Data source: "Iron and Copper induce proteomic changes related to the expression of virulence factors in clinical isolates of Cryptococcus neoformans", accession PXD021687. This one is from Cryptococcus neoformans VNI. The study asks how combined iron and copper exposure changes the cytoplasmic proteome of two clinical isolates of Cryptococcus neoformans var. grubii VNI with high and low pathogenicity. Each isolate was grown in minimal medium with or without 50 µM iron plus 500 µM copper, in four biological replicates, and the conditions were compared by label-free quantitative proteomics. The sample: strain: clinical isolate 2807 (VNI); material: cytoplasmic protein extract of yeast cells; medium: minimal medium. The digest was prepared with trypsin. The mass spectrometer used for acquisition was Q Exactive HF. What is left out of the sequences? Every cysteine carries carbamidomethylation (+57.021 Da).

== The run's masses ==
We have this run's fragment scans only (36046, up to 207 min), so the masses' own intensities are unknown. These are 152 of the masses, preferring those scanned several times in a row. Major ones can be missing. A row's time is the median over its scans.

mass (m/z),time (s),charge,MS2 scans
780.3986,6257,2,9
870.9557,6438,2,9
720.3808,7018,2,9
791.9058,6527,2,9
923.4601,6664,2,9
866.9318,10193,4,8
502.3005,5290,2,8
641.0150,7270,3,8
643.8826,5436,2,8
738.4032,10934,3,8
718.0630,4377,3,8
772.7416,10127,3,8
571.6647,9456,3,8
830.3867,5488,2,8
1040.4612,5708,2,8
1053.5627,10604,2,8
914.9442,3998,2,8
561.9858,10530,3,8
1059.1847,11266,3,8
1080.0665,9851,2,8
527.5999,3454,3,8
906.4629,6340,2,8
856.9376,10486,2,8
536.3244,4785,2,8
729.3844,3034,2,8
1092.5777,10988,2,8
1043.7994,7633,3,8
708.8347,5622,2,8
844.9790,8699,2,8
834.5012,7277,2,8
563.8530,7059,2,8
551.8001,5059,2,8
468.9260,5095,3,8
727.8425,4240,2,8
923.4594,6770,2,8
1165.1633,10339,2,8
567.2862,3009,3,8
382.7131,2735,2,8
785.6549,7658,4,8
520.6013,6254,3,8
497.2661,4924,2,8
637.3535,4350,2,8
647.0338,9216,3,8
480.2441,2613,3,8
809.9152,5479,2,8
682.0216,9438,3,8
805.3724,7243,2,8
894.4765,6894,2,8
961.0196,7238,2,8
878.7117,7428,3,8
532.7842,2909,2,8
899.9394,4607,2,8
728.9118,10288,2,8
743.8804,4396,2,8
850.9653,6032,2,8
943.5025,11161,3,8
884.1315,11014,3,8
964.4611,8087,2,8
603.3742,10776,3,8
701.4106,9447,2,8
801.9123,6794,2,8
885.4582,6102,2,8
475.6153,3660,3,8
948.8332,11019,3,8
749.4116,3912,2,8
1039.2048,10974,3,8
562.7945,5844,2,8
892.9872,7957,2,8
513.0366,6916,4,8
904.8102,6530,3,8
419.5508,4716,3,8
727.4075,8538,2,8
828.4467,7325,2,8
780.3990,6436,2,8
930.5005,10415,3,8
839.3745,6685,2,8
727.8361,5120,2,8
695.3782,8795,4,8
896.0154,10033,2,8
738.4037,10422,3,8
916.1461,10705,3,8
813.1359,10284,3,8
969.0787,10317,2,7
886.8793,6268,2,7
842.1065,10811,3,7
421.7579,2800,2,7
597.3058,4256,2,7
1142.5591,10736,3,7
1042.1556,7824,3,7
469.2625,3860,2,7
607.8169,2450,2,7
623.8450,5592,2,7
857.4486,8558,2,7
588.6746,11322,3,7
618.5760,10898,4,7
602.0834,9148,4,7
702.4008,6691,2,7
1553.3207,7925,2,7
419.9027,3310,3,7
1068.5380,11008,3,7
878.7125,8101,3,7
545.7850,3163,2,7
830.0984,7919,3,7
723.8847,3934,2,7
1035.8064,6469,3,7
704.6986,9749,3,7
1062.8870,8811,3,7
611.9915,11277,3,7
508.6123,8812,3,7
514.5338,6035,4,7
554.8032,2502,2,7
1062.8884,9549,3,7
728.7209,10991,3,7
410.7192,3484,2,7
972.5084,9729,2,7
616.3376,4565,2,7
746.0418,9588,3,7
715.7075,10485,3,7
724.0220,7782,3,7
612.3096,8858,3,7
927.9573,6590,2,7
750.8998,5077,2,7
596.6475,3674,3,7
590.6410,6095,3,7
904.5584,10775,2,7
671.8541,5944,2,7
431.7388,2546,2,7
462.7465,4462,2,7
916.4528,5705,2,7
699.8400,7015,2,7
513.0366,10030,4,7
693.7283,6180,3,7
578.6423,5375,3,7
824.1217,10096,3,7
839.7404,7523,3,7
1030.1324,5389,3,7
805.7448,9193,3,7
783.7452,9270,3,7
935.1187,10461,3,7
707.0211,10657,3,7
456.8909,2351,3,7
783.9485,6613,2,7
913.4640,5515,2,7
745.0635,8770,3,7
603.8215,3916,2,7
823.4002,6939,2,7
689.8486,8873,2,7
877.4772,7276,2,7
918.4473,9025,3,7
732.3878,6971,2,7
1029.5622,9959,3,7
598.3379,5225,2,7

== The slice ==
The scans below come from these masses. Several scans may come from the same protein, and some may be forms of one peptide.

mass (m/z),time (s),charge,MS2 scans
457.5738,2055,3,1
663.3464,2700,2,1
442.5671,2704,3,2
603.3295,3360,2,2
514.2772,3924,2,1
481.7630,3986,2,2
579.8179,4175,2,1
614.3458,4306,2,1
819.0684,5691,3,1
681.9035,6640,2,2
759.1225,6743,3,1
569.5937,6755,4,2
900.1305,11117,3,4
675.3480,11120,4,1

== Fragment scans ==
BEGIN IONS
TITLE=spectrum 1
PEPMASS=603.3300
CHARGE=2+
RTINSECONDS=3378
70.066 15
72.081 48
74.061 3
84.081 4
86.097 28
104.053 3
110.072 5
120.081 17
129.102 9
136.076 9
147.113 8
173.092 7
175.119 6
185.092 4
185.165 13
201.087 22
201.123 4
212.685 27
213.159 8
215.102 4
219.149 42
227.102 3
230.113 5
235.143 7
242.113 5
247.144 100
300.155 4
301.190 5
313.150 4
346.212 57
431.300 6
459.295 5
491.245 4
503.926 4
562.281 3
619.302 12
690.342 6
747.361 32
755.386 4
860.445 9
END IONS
Identified fragments: 147.11 = y1, 491.25 = y4, 562.28 = y5, 619.30 = y6, 690.34 = y7, 747.36 = y8, 860.45 = y9, 247.14 = b2, 346.21 = b3, 459.30 = b4, 129.10 = y1-H2O, 219.15 = a2, 431.30 = a4, 185.17 = internal VI-CO, 213.16 = internal VI, 72.08 = imm(V), 84.08 = imm(K-NH3), 86.10 = imm(L/I), 120.08 = imm(F)
Likeliest peptide: VFVIGAGASEQK
Certainty: 0.99

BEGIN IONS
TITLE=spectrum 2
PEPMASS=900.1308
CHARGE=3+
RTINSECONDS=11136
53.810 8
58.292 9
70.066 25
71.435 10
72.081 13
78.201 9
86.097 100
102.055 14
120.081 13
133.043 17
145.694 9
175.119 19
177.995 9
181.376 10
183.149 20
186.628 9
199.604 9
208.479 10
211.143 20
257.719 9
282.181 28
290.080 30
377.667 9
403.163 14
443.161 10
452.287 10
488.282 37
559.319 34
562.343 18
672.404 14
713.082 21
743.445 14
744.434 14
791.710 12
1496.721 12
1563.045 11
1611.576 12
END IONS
Identified fragments: 175.12 = y1, 488.28 = y4, 559.32 = y5, 672.40 = y6, 743.45 = y7, 562.34 = y11 2+, 211.14 = b2, 183.15 = a2, 282.18 = internal PLA, 290.08 = internal CE, 403.16 = internal LCE, 452.29 = internal PLAVA, 70.07 = imm(P), 72.08 = imm(V), 86.10 = imm(L/I), 102.06 = imm(E), 120.08 = imm(F), 133.04 = imm(C(cam))
Likeliest peptide: LPDNLSFEEGALCEPLAVALAALER
Certainty: 0.90

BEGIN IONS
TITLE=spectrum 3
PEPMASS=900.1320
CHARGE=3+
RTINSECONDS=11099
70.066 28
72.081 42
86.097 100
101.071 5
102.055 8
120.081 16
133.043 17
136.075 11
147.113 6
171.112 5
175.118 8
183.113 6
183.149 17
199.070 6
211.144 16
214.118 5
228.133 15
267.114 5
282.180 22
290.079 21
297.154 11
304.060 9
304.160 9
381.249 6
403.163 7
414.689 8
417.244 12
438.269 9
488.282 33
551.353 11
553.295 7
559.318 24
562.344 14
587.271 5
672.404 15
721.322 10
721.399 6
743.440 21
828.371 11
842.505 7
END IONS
Same precursor as scan 2. Shared peaks include that scan's b2, y1, y4, y5, y6, y7 and y11 2+.
Identified fragments: 175.12 = y1, 304.16 = y2, 417.24 = y3, 488.28 = y4, 559.32 = y5, 672.40 = y6, 743.44 = y7, 842.51 = y8, 562.34 = y11 2+, 211.14 = b2, 553.30 = b5, 183.15 = a2, 171.11 = internal AV, 228.13 = internal NL, 282.18 = internal PLA, 290.08 = internal CE, 381.25 = internal PLAV, 403.16 = internal LCE, 70.07 = imm(P), 72.08 = imm(V), 86.10 = imm(L/I), 102.06 = imm(E), 120.08 = imm(F), 133.04 = imm(C(cam))
Likeliest peptide: LPDNLSFEEGALCEPLAVALAALER
Certainty: 0.90

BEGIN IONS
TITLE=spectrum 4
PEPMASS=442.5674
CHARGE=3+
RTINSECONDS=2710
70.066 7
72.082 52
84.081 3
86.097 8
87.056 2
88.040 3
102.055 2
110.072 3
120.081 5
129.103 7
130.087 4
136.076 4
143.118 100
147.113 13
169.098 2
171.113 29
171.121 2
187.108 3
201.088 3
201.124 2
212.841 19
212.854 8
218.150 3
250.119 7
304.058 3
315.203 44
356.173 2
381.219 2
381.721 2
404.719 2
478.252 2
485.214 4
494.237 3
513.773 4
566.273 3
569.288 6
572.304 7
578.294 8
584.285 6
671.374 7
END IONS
Identified fragments: 147.11 = y1, 218.15 = y2, 315.20 = y3, 572.30 = y6, 671.37 = y7, 404.72 = y8 2+, 478.25 = y9 2+, 513.77 = y10 2+, 578.29 = y11 2+, 171.11 = b2, 129.10 = y1-H2O, 130.09 = y1-NH3, 201.12 = y2-NH3, 569.29 = y11-H2O 2+, 143.12 = a2, 169.10 = internal PA, 201.09 = internal EA, 356.17 = internal AFH, 485.21 = internal EAFH, 70.07 = imm(P), 72.08 = imm(V), 84.08 = imm(K-NH3), 88.04 = imm(D), 102.06 = imm(E), 110.07 = imm(H), 120.08 = imm(F)
Likeliest peptide: AVEAFHVAADPAK
Certainty: 0.99

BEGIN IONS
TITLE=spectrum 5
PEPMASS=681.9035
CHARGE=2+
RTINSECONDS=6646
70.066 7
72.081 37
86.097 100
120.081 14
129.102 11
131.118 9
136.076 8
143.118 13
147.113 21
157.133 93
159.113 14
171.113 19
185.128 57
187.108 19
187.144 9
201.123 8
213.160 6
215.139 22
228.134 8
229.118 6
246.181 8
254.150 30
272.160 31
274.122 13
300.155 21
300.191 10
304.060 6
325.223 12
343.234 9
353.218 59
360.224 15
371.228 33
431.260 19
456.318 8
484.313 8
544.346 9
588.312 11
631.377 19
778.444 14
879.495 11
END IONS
Identified fragments: 147.11 = y1, 246.18 = y2, 360.22 = y3, 431.26 = y4, 544.35 = y5, 631.38 = y6, 778.44 = y7, 879.50 = y8, 185.13 = b2, 272.16 = b3, 371.23 = b4, 484.31 = b5, 129.10 = y1-H2O, 254.15 = b3-H2O, 353.22 = b4-H2O, 157.13 = a2, 343.23 = a4, 456.32 = a5, 159.11 = internal SV-CO, 187.11 = internal SV, 187.14 = internal LT-CO, 201.12 = internal IS, 213.16 = internal VL, 215.14 = internal LT, 300.19 = internal ISV, 72.08 = imm(V), 86.10 = imm(L/I), 120.08 = imm(F)
Likeliest peptide: AISVLTFSLANVK
Certainty: 0.99

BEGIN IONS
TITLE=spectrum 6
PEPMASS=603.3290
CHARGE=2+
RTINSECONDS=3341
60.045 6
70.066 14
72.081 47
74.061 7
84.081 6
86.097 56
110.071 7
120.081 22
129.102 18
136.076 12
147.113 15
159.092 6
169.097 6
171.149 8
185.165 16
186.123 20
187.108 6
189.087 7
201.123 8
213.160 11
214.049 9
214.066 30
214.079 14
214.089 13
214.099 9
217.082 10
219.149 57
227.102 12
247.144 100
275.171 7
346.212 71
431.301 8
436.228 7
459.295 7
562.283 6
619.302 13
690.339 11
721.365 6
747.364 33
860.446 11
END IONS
The same precursor as scan 1. The peaks in common include scan 1's b3, b4, y1, y5, y6, y7, y8 and y9.
Identified fragments: 147.11 = y1, 275.17 = y2, 562.28 = y5, 619.30 = y6, 690.34 = y7, 747.36 = y8, 860.45 = y9, 247.14 = b2, 346.21 = b3, 459.30 = b4, 129.10 = y1-H2O, 219.15 = a2, 431.30 = a4, 185.17 = internal VI-CO, 189.09 = internal SE-CO, 213.16 = internal VI, 217.08 = internal SE, 60.05 = imm(S), 72.08 = imm(V), 84.08 = imm(K-NH3), 86.10 = imm(L/I), 120.08 = imm(F)
Likeliest peptide: VFVIGAGASEQK
Certainty: 0.99

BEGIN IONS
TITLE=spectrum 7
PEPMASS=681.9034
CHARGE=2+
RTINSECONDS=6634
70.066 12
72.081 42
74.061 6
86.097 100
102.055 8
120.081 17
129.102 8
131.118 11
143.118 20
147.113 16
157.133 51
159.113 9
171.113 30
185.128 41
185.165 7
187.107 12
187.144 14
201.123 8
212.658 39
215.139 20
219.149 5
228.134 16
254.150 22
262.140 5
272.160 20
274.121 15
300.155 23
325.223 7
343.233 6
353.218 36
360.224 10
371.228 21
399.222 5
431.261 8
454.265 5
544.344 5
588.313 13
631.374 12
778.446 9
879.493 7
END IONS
Same precursor as scan 5 and at about the same time. Recurring here: scan 5's b4, y1, y3, y4, y5, y6, y7 and y8.
Identified fragments: 147.11 = y1, 360.22 = y3, 431.26 = y4, 544.34 = y5, 631.37 = y6, 778.45 = y7, 879.49 = y8, 185.13 = b2, 272.16 = b3, 371.23 = b4, 129.10 = y1-H2O, 254.15 = b3-H2O, 353.22 = b4-H2O, 157.13 = a2, 343.23 = a4, 159.11 = internal SV-CO, 187.11 = internal SV, 187.14 = internal LT-CO, 201.12 = internal IS, 215.14 = internal LT, 72.08 = imm(V), 74.06 = imm(T), 86.10 = imm(L/I), 120.08 = imm(F)
Likeliest peptide: AISVLTFSLANVK
Certainty: 0.99

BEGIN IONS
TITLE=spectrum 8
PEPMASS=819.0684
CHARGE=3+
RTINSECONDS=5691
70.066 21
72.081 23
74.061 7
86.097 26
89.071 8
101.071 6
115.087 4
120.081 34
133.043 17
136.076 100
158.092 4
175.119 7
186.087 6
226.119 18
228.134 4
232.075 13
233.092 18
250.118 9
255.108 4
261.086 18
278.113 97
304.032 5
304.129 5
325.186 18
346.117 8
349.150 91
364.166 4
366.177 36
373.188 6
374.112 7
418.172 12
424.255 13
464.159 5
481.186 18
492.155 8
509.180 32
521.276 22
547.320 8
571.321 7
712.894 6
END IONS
Identified fragments: 175.12 = y1, 547.32 = y5, 521.28 = y9 2+, 278.11 = b2, 349.15 = b3, 509.18 = b4, 158.09 = y1-NH3, 261.09 = b2-NH3, 492.16 = b4-NH3, 250.12 = a2, 481.19 = a4, 186.09 = internal NA, 226.12 = internal PQ, 228.13 = internal QV, 232.08 = internal AC, 325.19 = internal PQV, 346.12 = internal NAC, 424.26 = internal PQVV, 571.32 = internal PQVVF, 70.07 = imm(P), 72.08 = imm(V), 74.06 = imm(T), 86.10 = imm(L/I), 101.07 = imm(Q), 120.08 = imm(F), 133.04 = imm(C(cam)), 136.08 = imm(Y)
Likeliest peptide: YNACPQVVFFSTPPYHGTLTR
Certainty: 0.90

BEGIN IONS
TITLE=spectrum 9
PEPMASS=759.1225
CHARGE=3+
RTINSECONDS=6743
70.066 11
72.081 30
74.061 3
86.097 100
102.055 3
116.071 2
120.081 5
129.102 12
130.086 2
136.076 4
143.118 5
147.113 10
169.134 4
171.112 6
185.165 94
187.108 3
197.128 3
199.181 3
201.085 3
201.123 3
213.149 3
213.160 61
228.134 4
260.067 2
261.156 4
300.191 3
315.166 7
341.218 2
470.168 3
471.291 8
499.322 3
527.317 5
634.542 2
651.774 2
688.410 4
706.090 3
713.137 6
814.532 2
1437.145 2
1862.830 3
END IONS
Identified fragments: 147.11 = y1, 74.06 = y1 2+, 261.16 = y2, 471.29 = y4, 688.41 = y19 3+, 213.16 = b2, 300.19 = b3, 527.32 = b6, 129.10 = y1-H2O, 130.09 = y1-NH3, 185.17 = a2, 499.32 = a6, 143.12 = internal GL-CO, 171.11 = internal GL, 187.11 = internal VS, 228.13 = internal IN, 315.17 = internal SGGL, 341.22 = internal LIN, 70.07 = imm(P), 72.08 = imm(V), 86.10 = imm(L/I), 120.08 = imm(F)
Likeliest peptide: IVSGGLINLKPLLTHTFPLNK
Certainty: 0.90

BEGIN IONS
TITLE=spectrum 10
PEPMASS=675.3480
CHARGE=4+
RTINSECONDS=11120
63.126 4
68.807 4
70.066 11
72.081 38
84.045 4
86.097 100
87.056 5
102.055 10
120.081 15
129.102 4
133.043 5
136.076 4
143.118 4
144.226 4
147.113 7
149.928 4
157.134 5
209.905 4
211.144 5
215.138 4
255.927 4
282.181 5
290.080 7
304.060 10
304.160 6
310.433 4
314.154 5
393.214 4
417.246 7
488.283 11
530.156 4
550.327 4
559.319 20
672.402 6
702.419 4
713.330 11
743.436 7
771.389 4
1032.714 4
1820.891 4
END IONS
The same neutral mass as scan 2, in a different charge state and at about the same time. Recurring here: that scan's b2, y4, y5, y6 and y7.
Identified fragments: 304.16 = y2, 417.25 = y3, 488.28 = y4, 559.32 = y5, 672.40 = y6, 743.44 = y7, 211.14 = b2, 282.18 = internal PLA, 290.08 = internal CE, 70.07 = imm(P), 72.08 = imm(V), 84.05 = imm(E-H2O), 86.10 = imm(L/I), 87.06 = imm(N), 102.06 = imm(E), 120.08 = imm(F), 133.04 = imm(C(cam))
Likeliest peptide: LPDNLSFEEGALCEPLAVALAALER
Certainty: 0.90

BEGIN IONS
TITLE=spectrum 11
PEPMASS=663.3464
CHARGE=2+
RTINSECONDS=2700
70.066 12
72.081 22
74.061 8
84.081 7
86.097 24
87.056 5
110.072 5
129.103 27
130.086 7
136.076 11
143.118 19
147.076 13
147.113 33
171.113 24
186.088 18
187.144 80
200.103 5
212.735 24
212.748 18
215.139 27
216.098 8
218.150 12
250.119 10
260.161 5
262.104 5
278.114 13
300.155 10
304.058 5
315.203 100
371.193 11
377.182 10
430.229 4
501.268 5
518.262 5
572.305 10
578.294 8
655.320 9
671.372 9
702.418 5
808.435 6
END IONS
The same neutral mass as scan 4, in a different charge state and at about the same time. The peaks in common include that scan's b2, y1, y2, y3, y6, y7 and y11 2+.
Identified fragments: 147.11 = y1, 218.15 = y2, 315.20 = y3, 430.23 = y4, 501.27 = y5, 572.31 = y6, 671.37 = y7, 808.44 = y8, 578.29 = y11 2+, 171.11 = b2, 300.16 = b3, 371.19 = b4, 518.26 = b5, 655.32 = b6, 129.10 = y1-H2O, 130.09 = y1-NH3, 143.12 = a2, 70.07 = imm(P), 72.08 = imm(V), 84.08 = imm(K-NH3), 110.07 = imm(H)
Likeliest peptide: AVEAFHVAADPAK
Certainty: 0.99

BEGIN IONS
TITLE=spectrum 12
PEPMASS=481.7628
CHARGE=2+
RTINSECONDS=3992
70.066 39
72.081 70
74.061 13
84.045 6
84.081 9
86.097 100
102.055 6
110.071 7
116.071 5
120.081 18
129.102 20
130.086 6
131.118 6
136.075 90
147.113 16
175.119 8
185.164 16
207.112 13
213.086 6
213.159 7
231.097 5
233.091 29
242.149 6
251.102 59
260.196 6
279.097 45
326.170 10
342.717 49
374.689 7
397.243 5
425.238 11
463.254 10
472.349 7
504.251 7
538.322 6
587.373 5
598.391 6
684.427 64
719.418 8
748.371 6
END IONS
Identified fragments: 147.11 = y1, 260.20 = y2, 472.35 = y4, 587.37 = y5, 684.43 = y6, 342.72 = y6 2+, 279.10 = b2, 129.10 = y1-H2O, 130.09 = y1-NH3, 251.10 = a2, 185.16 = internal LV-CO, 213.09 = internal DP, 213.16 = internal LV, 326.17 = internal PDL, 425.24 = internal PDLV, 538.32 = internal PDLVL, 70.07 = imm(P), 72.08 = imm(V), 84.08 = imm(K-NH3), 86.10 = imm(L/I), 136.08 = imm(Y)
Likeliest peptide: YDPDLVLK
Certainty: 0.99

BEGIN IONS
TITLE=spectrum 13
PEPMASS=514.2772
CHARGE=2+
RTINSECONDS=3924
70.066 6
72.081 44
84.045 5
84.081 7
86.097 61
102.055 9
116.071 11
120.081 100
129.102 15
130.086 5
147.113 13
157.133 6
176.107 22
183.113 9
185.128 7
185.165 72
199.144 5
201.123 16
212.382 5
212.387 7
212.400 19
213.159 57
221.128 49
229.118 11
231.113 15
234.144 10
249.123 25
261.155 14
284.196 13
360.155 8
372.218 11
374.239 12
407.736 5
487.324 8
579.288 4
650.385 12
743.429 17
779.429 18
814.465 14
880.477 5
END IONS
Identified fragments: 147.11 = y1, 261.16 = y2, 374.24 = y3, 487.32 = y4, 650.39 = y5, 779.43 = y6, 880.48 = y7, 249.12 = b2, 129.10 = y1-H2O, 130.09 = y1-NH3, 231.11 = b2-H2O, 360.16 = b3-H2O, 221.13 = a2, 84.05 = imm(E-H2O), 84.08 = imm(K-NH3), 86.10 = imm(L/I), 102.06 = imm(E), 120.08 = imm(F)
Likeliest peptide: FTEYLLNK
Certainty: 0.99

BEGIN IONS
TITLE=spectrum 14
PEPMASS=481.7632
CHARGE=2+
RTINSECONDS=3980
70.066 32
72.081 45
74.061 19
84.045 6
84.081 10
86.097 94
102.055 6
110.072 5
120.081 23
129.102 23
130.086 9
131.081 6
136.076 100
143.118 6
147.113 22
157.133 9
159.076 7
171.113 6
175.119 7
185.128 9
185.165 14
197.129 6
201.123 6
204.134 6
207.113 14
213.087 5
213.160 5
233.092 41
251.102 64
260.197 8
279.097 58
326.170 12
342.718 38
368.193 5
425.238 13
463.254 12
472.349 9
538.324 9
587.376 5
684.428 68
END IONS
The same precursor as scan 12 and at about the same time. The peaks in common include that scan's b2, y1, y2, y4, y5, y6 and y6 2+.
Identified fragments: 147.11 = y1, 260.20 = y2, 472.35 = y4, 587.38 = y5, 684.43 = y6, 342.72 = y6 2+, 279.10 = b2, 129.10 = y1-H2O, 130.09 = y1-NH3, 251.10 = a2, 185.17 = internal LV-CO, 213.09 = internal DP, 213.16 = internal LV, 326.17 = internal PDL, 425.24 = internal PDLV, 538.32 = internal PDLVL, 70.07 = imm(P), 72.08 = imm(V), 84.08 = imm(K-NH3), 86.10 = imm(L/I), 136.08 = imm(Y)
Likeliest peptide: YDPDLVLK
Certainty: 0.99

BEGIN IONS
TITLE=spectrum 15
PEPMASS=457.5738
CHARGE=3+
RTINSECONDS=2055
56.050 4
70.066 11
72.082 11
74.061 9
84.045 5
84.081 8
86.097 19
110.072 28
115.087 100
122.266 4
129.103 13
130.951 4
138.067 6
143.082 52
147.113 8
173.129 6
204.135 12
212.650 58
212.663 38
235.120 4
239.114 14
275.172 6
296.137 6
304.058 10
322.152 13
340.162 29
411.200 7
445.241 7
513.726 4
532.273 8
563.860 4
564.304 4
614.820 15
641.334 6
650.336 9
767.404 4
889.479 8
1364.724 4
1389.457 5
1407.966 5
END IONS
Identified fragments: 147.11 = y1, 74.06 = y1 2+, 204.14 = y2, 275.17 = y3, 532.27 = y5, 889.48 = y8, 445.24 = y8 2+, 614.82 = y11 2+, 650.34 = y12 2+, 143.08 = b2, 129.10 = y1-H2O, 641.33 = y12-H2O 2+, 115.09 = a2, 235.12 = internal HP, 239.11 = internal TH, 322.15 = internal TTH-H2O, 340.16 = internal TTH, 411.20 = internal ATTH, 70.07 = imm(P), 84.05 = imm(E-H2O), 84.08 = imm(K-NH3), 86.10 = imm(L/I), 110.07 = imm(H)
Likeliest peptide: AATTHPFLEQAGK
Certainty: 0.99

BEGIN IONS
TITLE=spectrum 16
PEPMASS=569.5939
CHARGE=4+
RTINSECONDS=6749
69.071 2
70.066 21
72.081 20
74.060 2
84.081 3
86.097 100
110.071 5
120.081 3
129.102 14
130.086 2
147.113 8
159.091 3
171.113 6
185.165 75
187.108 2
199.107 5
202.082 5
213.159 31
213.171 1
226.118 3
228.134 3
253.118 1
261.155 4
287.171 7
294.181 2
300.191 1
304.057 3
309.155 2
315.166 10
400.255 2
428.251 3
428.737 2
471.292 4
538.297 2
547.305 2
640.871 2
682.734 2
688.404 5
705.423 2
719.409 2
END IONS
The same neutral mass as scan 9, at another charge and at about the same time. Shared peaks include scan 9's b2, b3, y1, y1 2+, y2, y4 and y19 3+.
Identified fragments: 147.11 = y1, 74.06 = y1 2+, 261.16 = y2, 471.29 = y4, 719.41 = y6, 428.74 = y7 2+, 640.87 = y11 2+, 688.40 = y19 3+, 213.16 = b2, 300.19 = b3, 129.10 = y1-H2O, 130.09 = y1-NH3, 185.17 = a2, 171.11 = internal GL, 187.11 = internal VS, 202.08 = internal SGG, 228.13 = internal IN, 315.17 = internal SGGL, 70.07 = imm(P), 72.08 = imm(V), 84.08 = imm(K-NH3), 86.10 = imm(L/I), 110.07 = imm(H), 120.08 = imm(F)
Likeliest peptide: IVSGGLINLKPLLTHTFPLNK
Certainty: 0.90

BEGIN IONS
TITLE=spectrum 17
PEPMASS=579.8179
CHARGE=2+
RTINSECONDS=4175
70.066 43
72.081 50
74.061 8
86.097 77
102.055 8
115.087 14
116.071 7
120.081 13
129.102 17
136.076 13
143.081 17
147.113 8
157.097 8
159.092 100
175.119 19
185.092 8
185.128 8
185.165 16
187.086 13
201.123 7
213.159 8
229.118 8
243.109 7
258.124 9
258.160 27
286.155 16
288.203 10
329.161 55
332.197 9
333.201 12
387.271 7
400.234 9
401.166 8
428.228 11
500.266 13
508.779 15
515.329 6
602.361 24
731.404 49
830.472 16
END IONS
Identified fragments: no ion series assigned
Likeliest peptide: no peptide assigned

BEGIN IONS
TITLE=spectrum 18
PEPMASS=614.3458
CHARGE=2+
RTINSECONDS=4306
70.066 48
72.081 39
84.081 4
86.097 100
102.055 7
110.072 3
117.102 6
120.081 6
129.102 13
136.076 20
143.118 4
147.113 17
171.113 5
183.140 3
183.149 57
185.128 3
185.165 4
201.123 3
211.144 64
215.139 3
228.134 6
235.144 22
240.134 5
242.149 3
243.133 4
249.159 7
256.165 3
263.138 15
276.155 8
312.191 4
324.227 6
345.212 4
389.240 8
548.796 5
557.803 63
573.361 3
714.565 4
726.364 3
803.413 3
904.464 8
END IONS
Identified fragments: no ion series assigned
Likeliest peptide: none found

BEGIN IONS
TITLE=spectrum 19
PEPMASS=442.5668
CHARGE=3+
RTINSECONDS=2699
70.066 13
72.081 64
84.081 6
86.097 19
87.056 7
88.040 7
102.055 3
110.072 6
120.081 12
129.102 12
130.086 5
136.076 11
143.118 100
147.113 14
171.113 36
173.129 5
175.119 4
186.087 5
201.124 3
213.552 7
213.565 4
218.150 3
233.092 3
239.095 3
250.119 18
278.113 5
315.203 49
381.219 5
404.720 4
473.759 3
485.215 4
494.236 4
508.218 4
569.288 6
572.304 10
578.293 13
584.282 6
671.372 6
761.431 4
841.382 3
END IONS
Same neutral mass as scan 11, at another charge and at about the same time. The peaks in common include scan 11's b2, y1, y2, y3, y6, y7 and y11 2+.
Identified fragments: 147.11 = y1, 218.15 = y2, 315.20 = y3, 572.30 = y6, 671.37 = y7, 404.72 = y8 2+, 578.29 = y11 2+, 171.11 = b2, 129.10 = y1-H2O, 130.09 = y1-NH3, 201.12 = y2-NH3, 569.29 = y11-H2O 2+, 143.12 = a2, 485.22 = internal EAFH, 70.07 = imm(P), 72.08 = imm(V), 84.08 = imm(K-NH3), 88.04 = imm(D), 102.06 = imm(E), 110.07 = imm(H), 120.08 = imm(F)
Likeliest peptide: AVEAFHVAADPAK
Certainty: 0.99

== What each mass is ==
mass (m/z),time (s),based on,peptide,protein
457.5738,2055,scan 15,AATTHPFLEQAGK,Thiaminase-2/PQQC domain-containing protein (J9VX22)
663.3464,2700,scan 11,AVEAFHVAADPAK,L-arabinitol 4-dehydrogenase (J9VZN8)
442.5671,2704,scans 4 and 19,AVEAFHVAADPAK,L-arabinitol 4-dehydrogenase (J9VZN8)
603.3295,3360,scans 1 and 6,VFVIGAGASEQK,L-arabinitol 4-dehydrogenase (J9VZN8)
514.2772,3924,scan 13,FTEYLLNK,Thiaminase-2/PQQC domain-containing protein (J9VX22)
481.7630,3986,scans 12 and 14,YDPDLVLK,L-arabinitol 4-dehydrogenase (J9VZN8)
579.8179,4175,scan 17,unassigned,-
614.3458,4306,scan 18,unassigned,-
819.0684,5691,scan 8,YNACPQVVFFSTPPYHGTLTR,L-arabinitol 4-dehydrogenase (J9VZN8)
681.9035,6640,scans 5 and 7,AISVLTFSLANVK,Thiaminase-2/PQQC domain-containing protein (J9VX22)
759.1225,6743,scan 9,IVSGGLINLKPLLTHTFPLNK,L-arabinitol 4-dehydrogenase (J9VZN8)
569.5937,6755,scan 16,IVSGGLINLKPLLTHTFPLNK,L-arabinitol 4-dehydrogenase (J9VZN8)
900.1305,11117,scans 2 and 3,LPDNLSFEEGALCEPLAVALAALER,L-arabinitol 4-dehydrogenase (J9VZN8)
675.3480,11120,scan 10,LPDNLSFEEGALCEPLAVALAALER,L-arabinitol 4-dehydrogenase (J9VZN8)

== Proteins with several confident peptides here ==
- Scans 1, 2, 3, 4, 6, 8, 9, 10, 11, 12, 14, 16 and 19: 6 peptides of L-arabinitol 4-dehydrogenase (CNAG_01949, J9VZN8). These scans cover residues 25-32, 157-177, 189-213, 318-329 and 358-391 of its 400 residues.
- Scans 5, 7, 13 and 15: 3 peptides of Thiaminase-2/PQQC domain-containing protein (CNAG_05575, J9VX22). These scans cover residues 6-13, 20-32 and 82-94 of its 248 residues.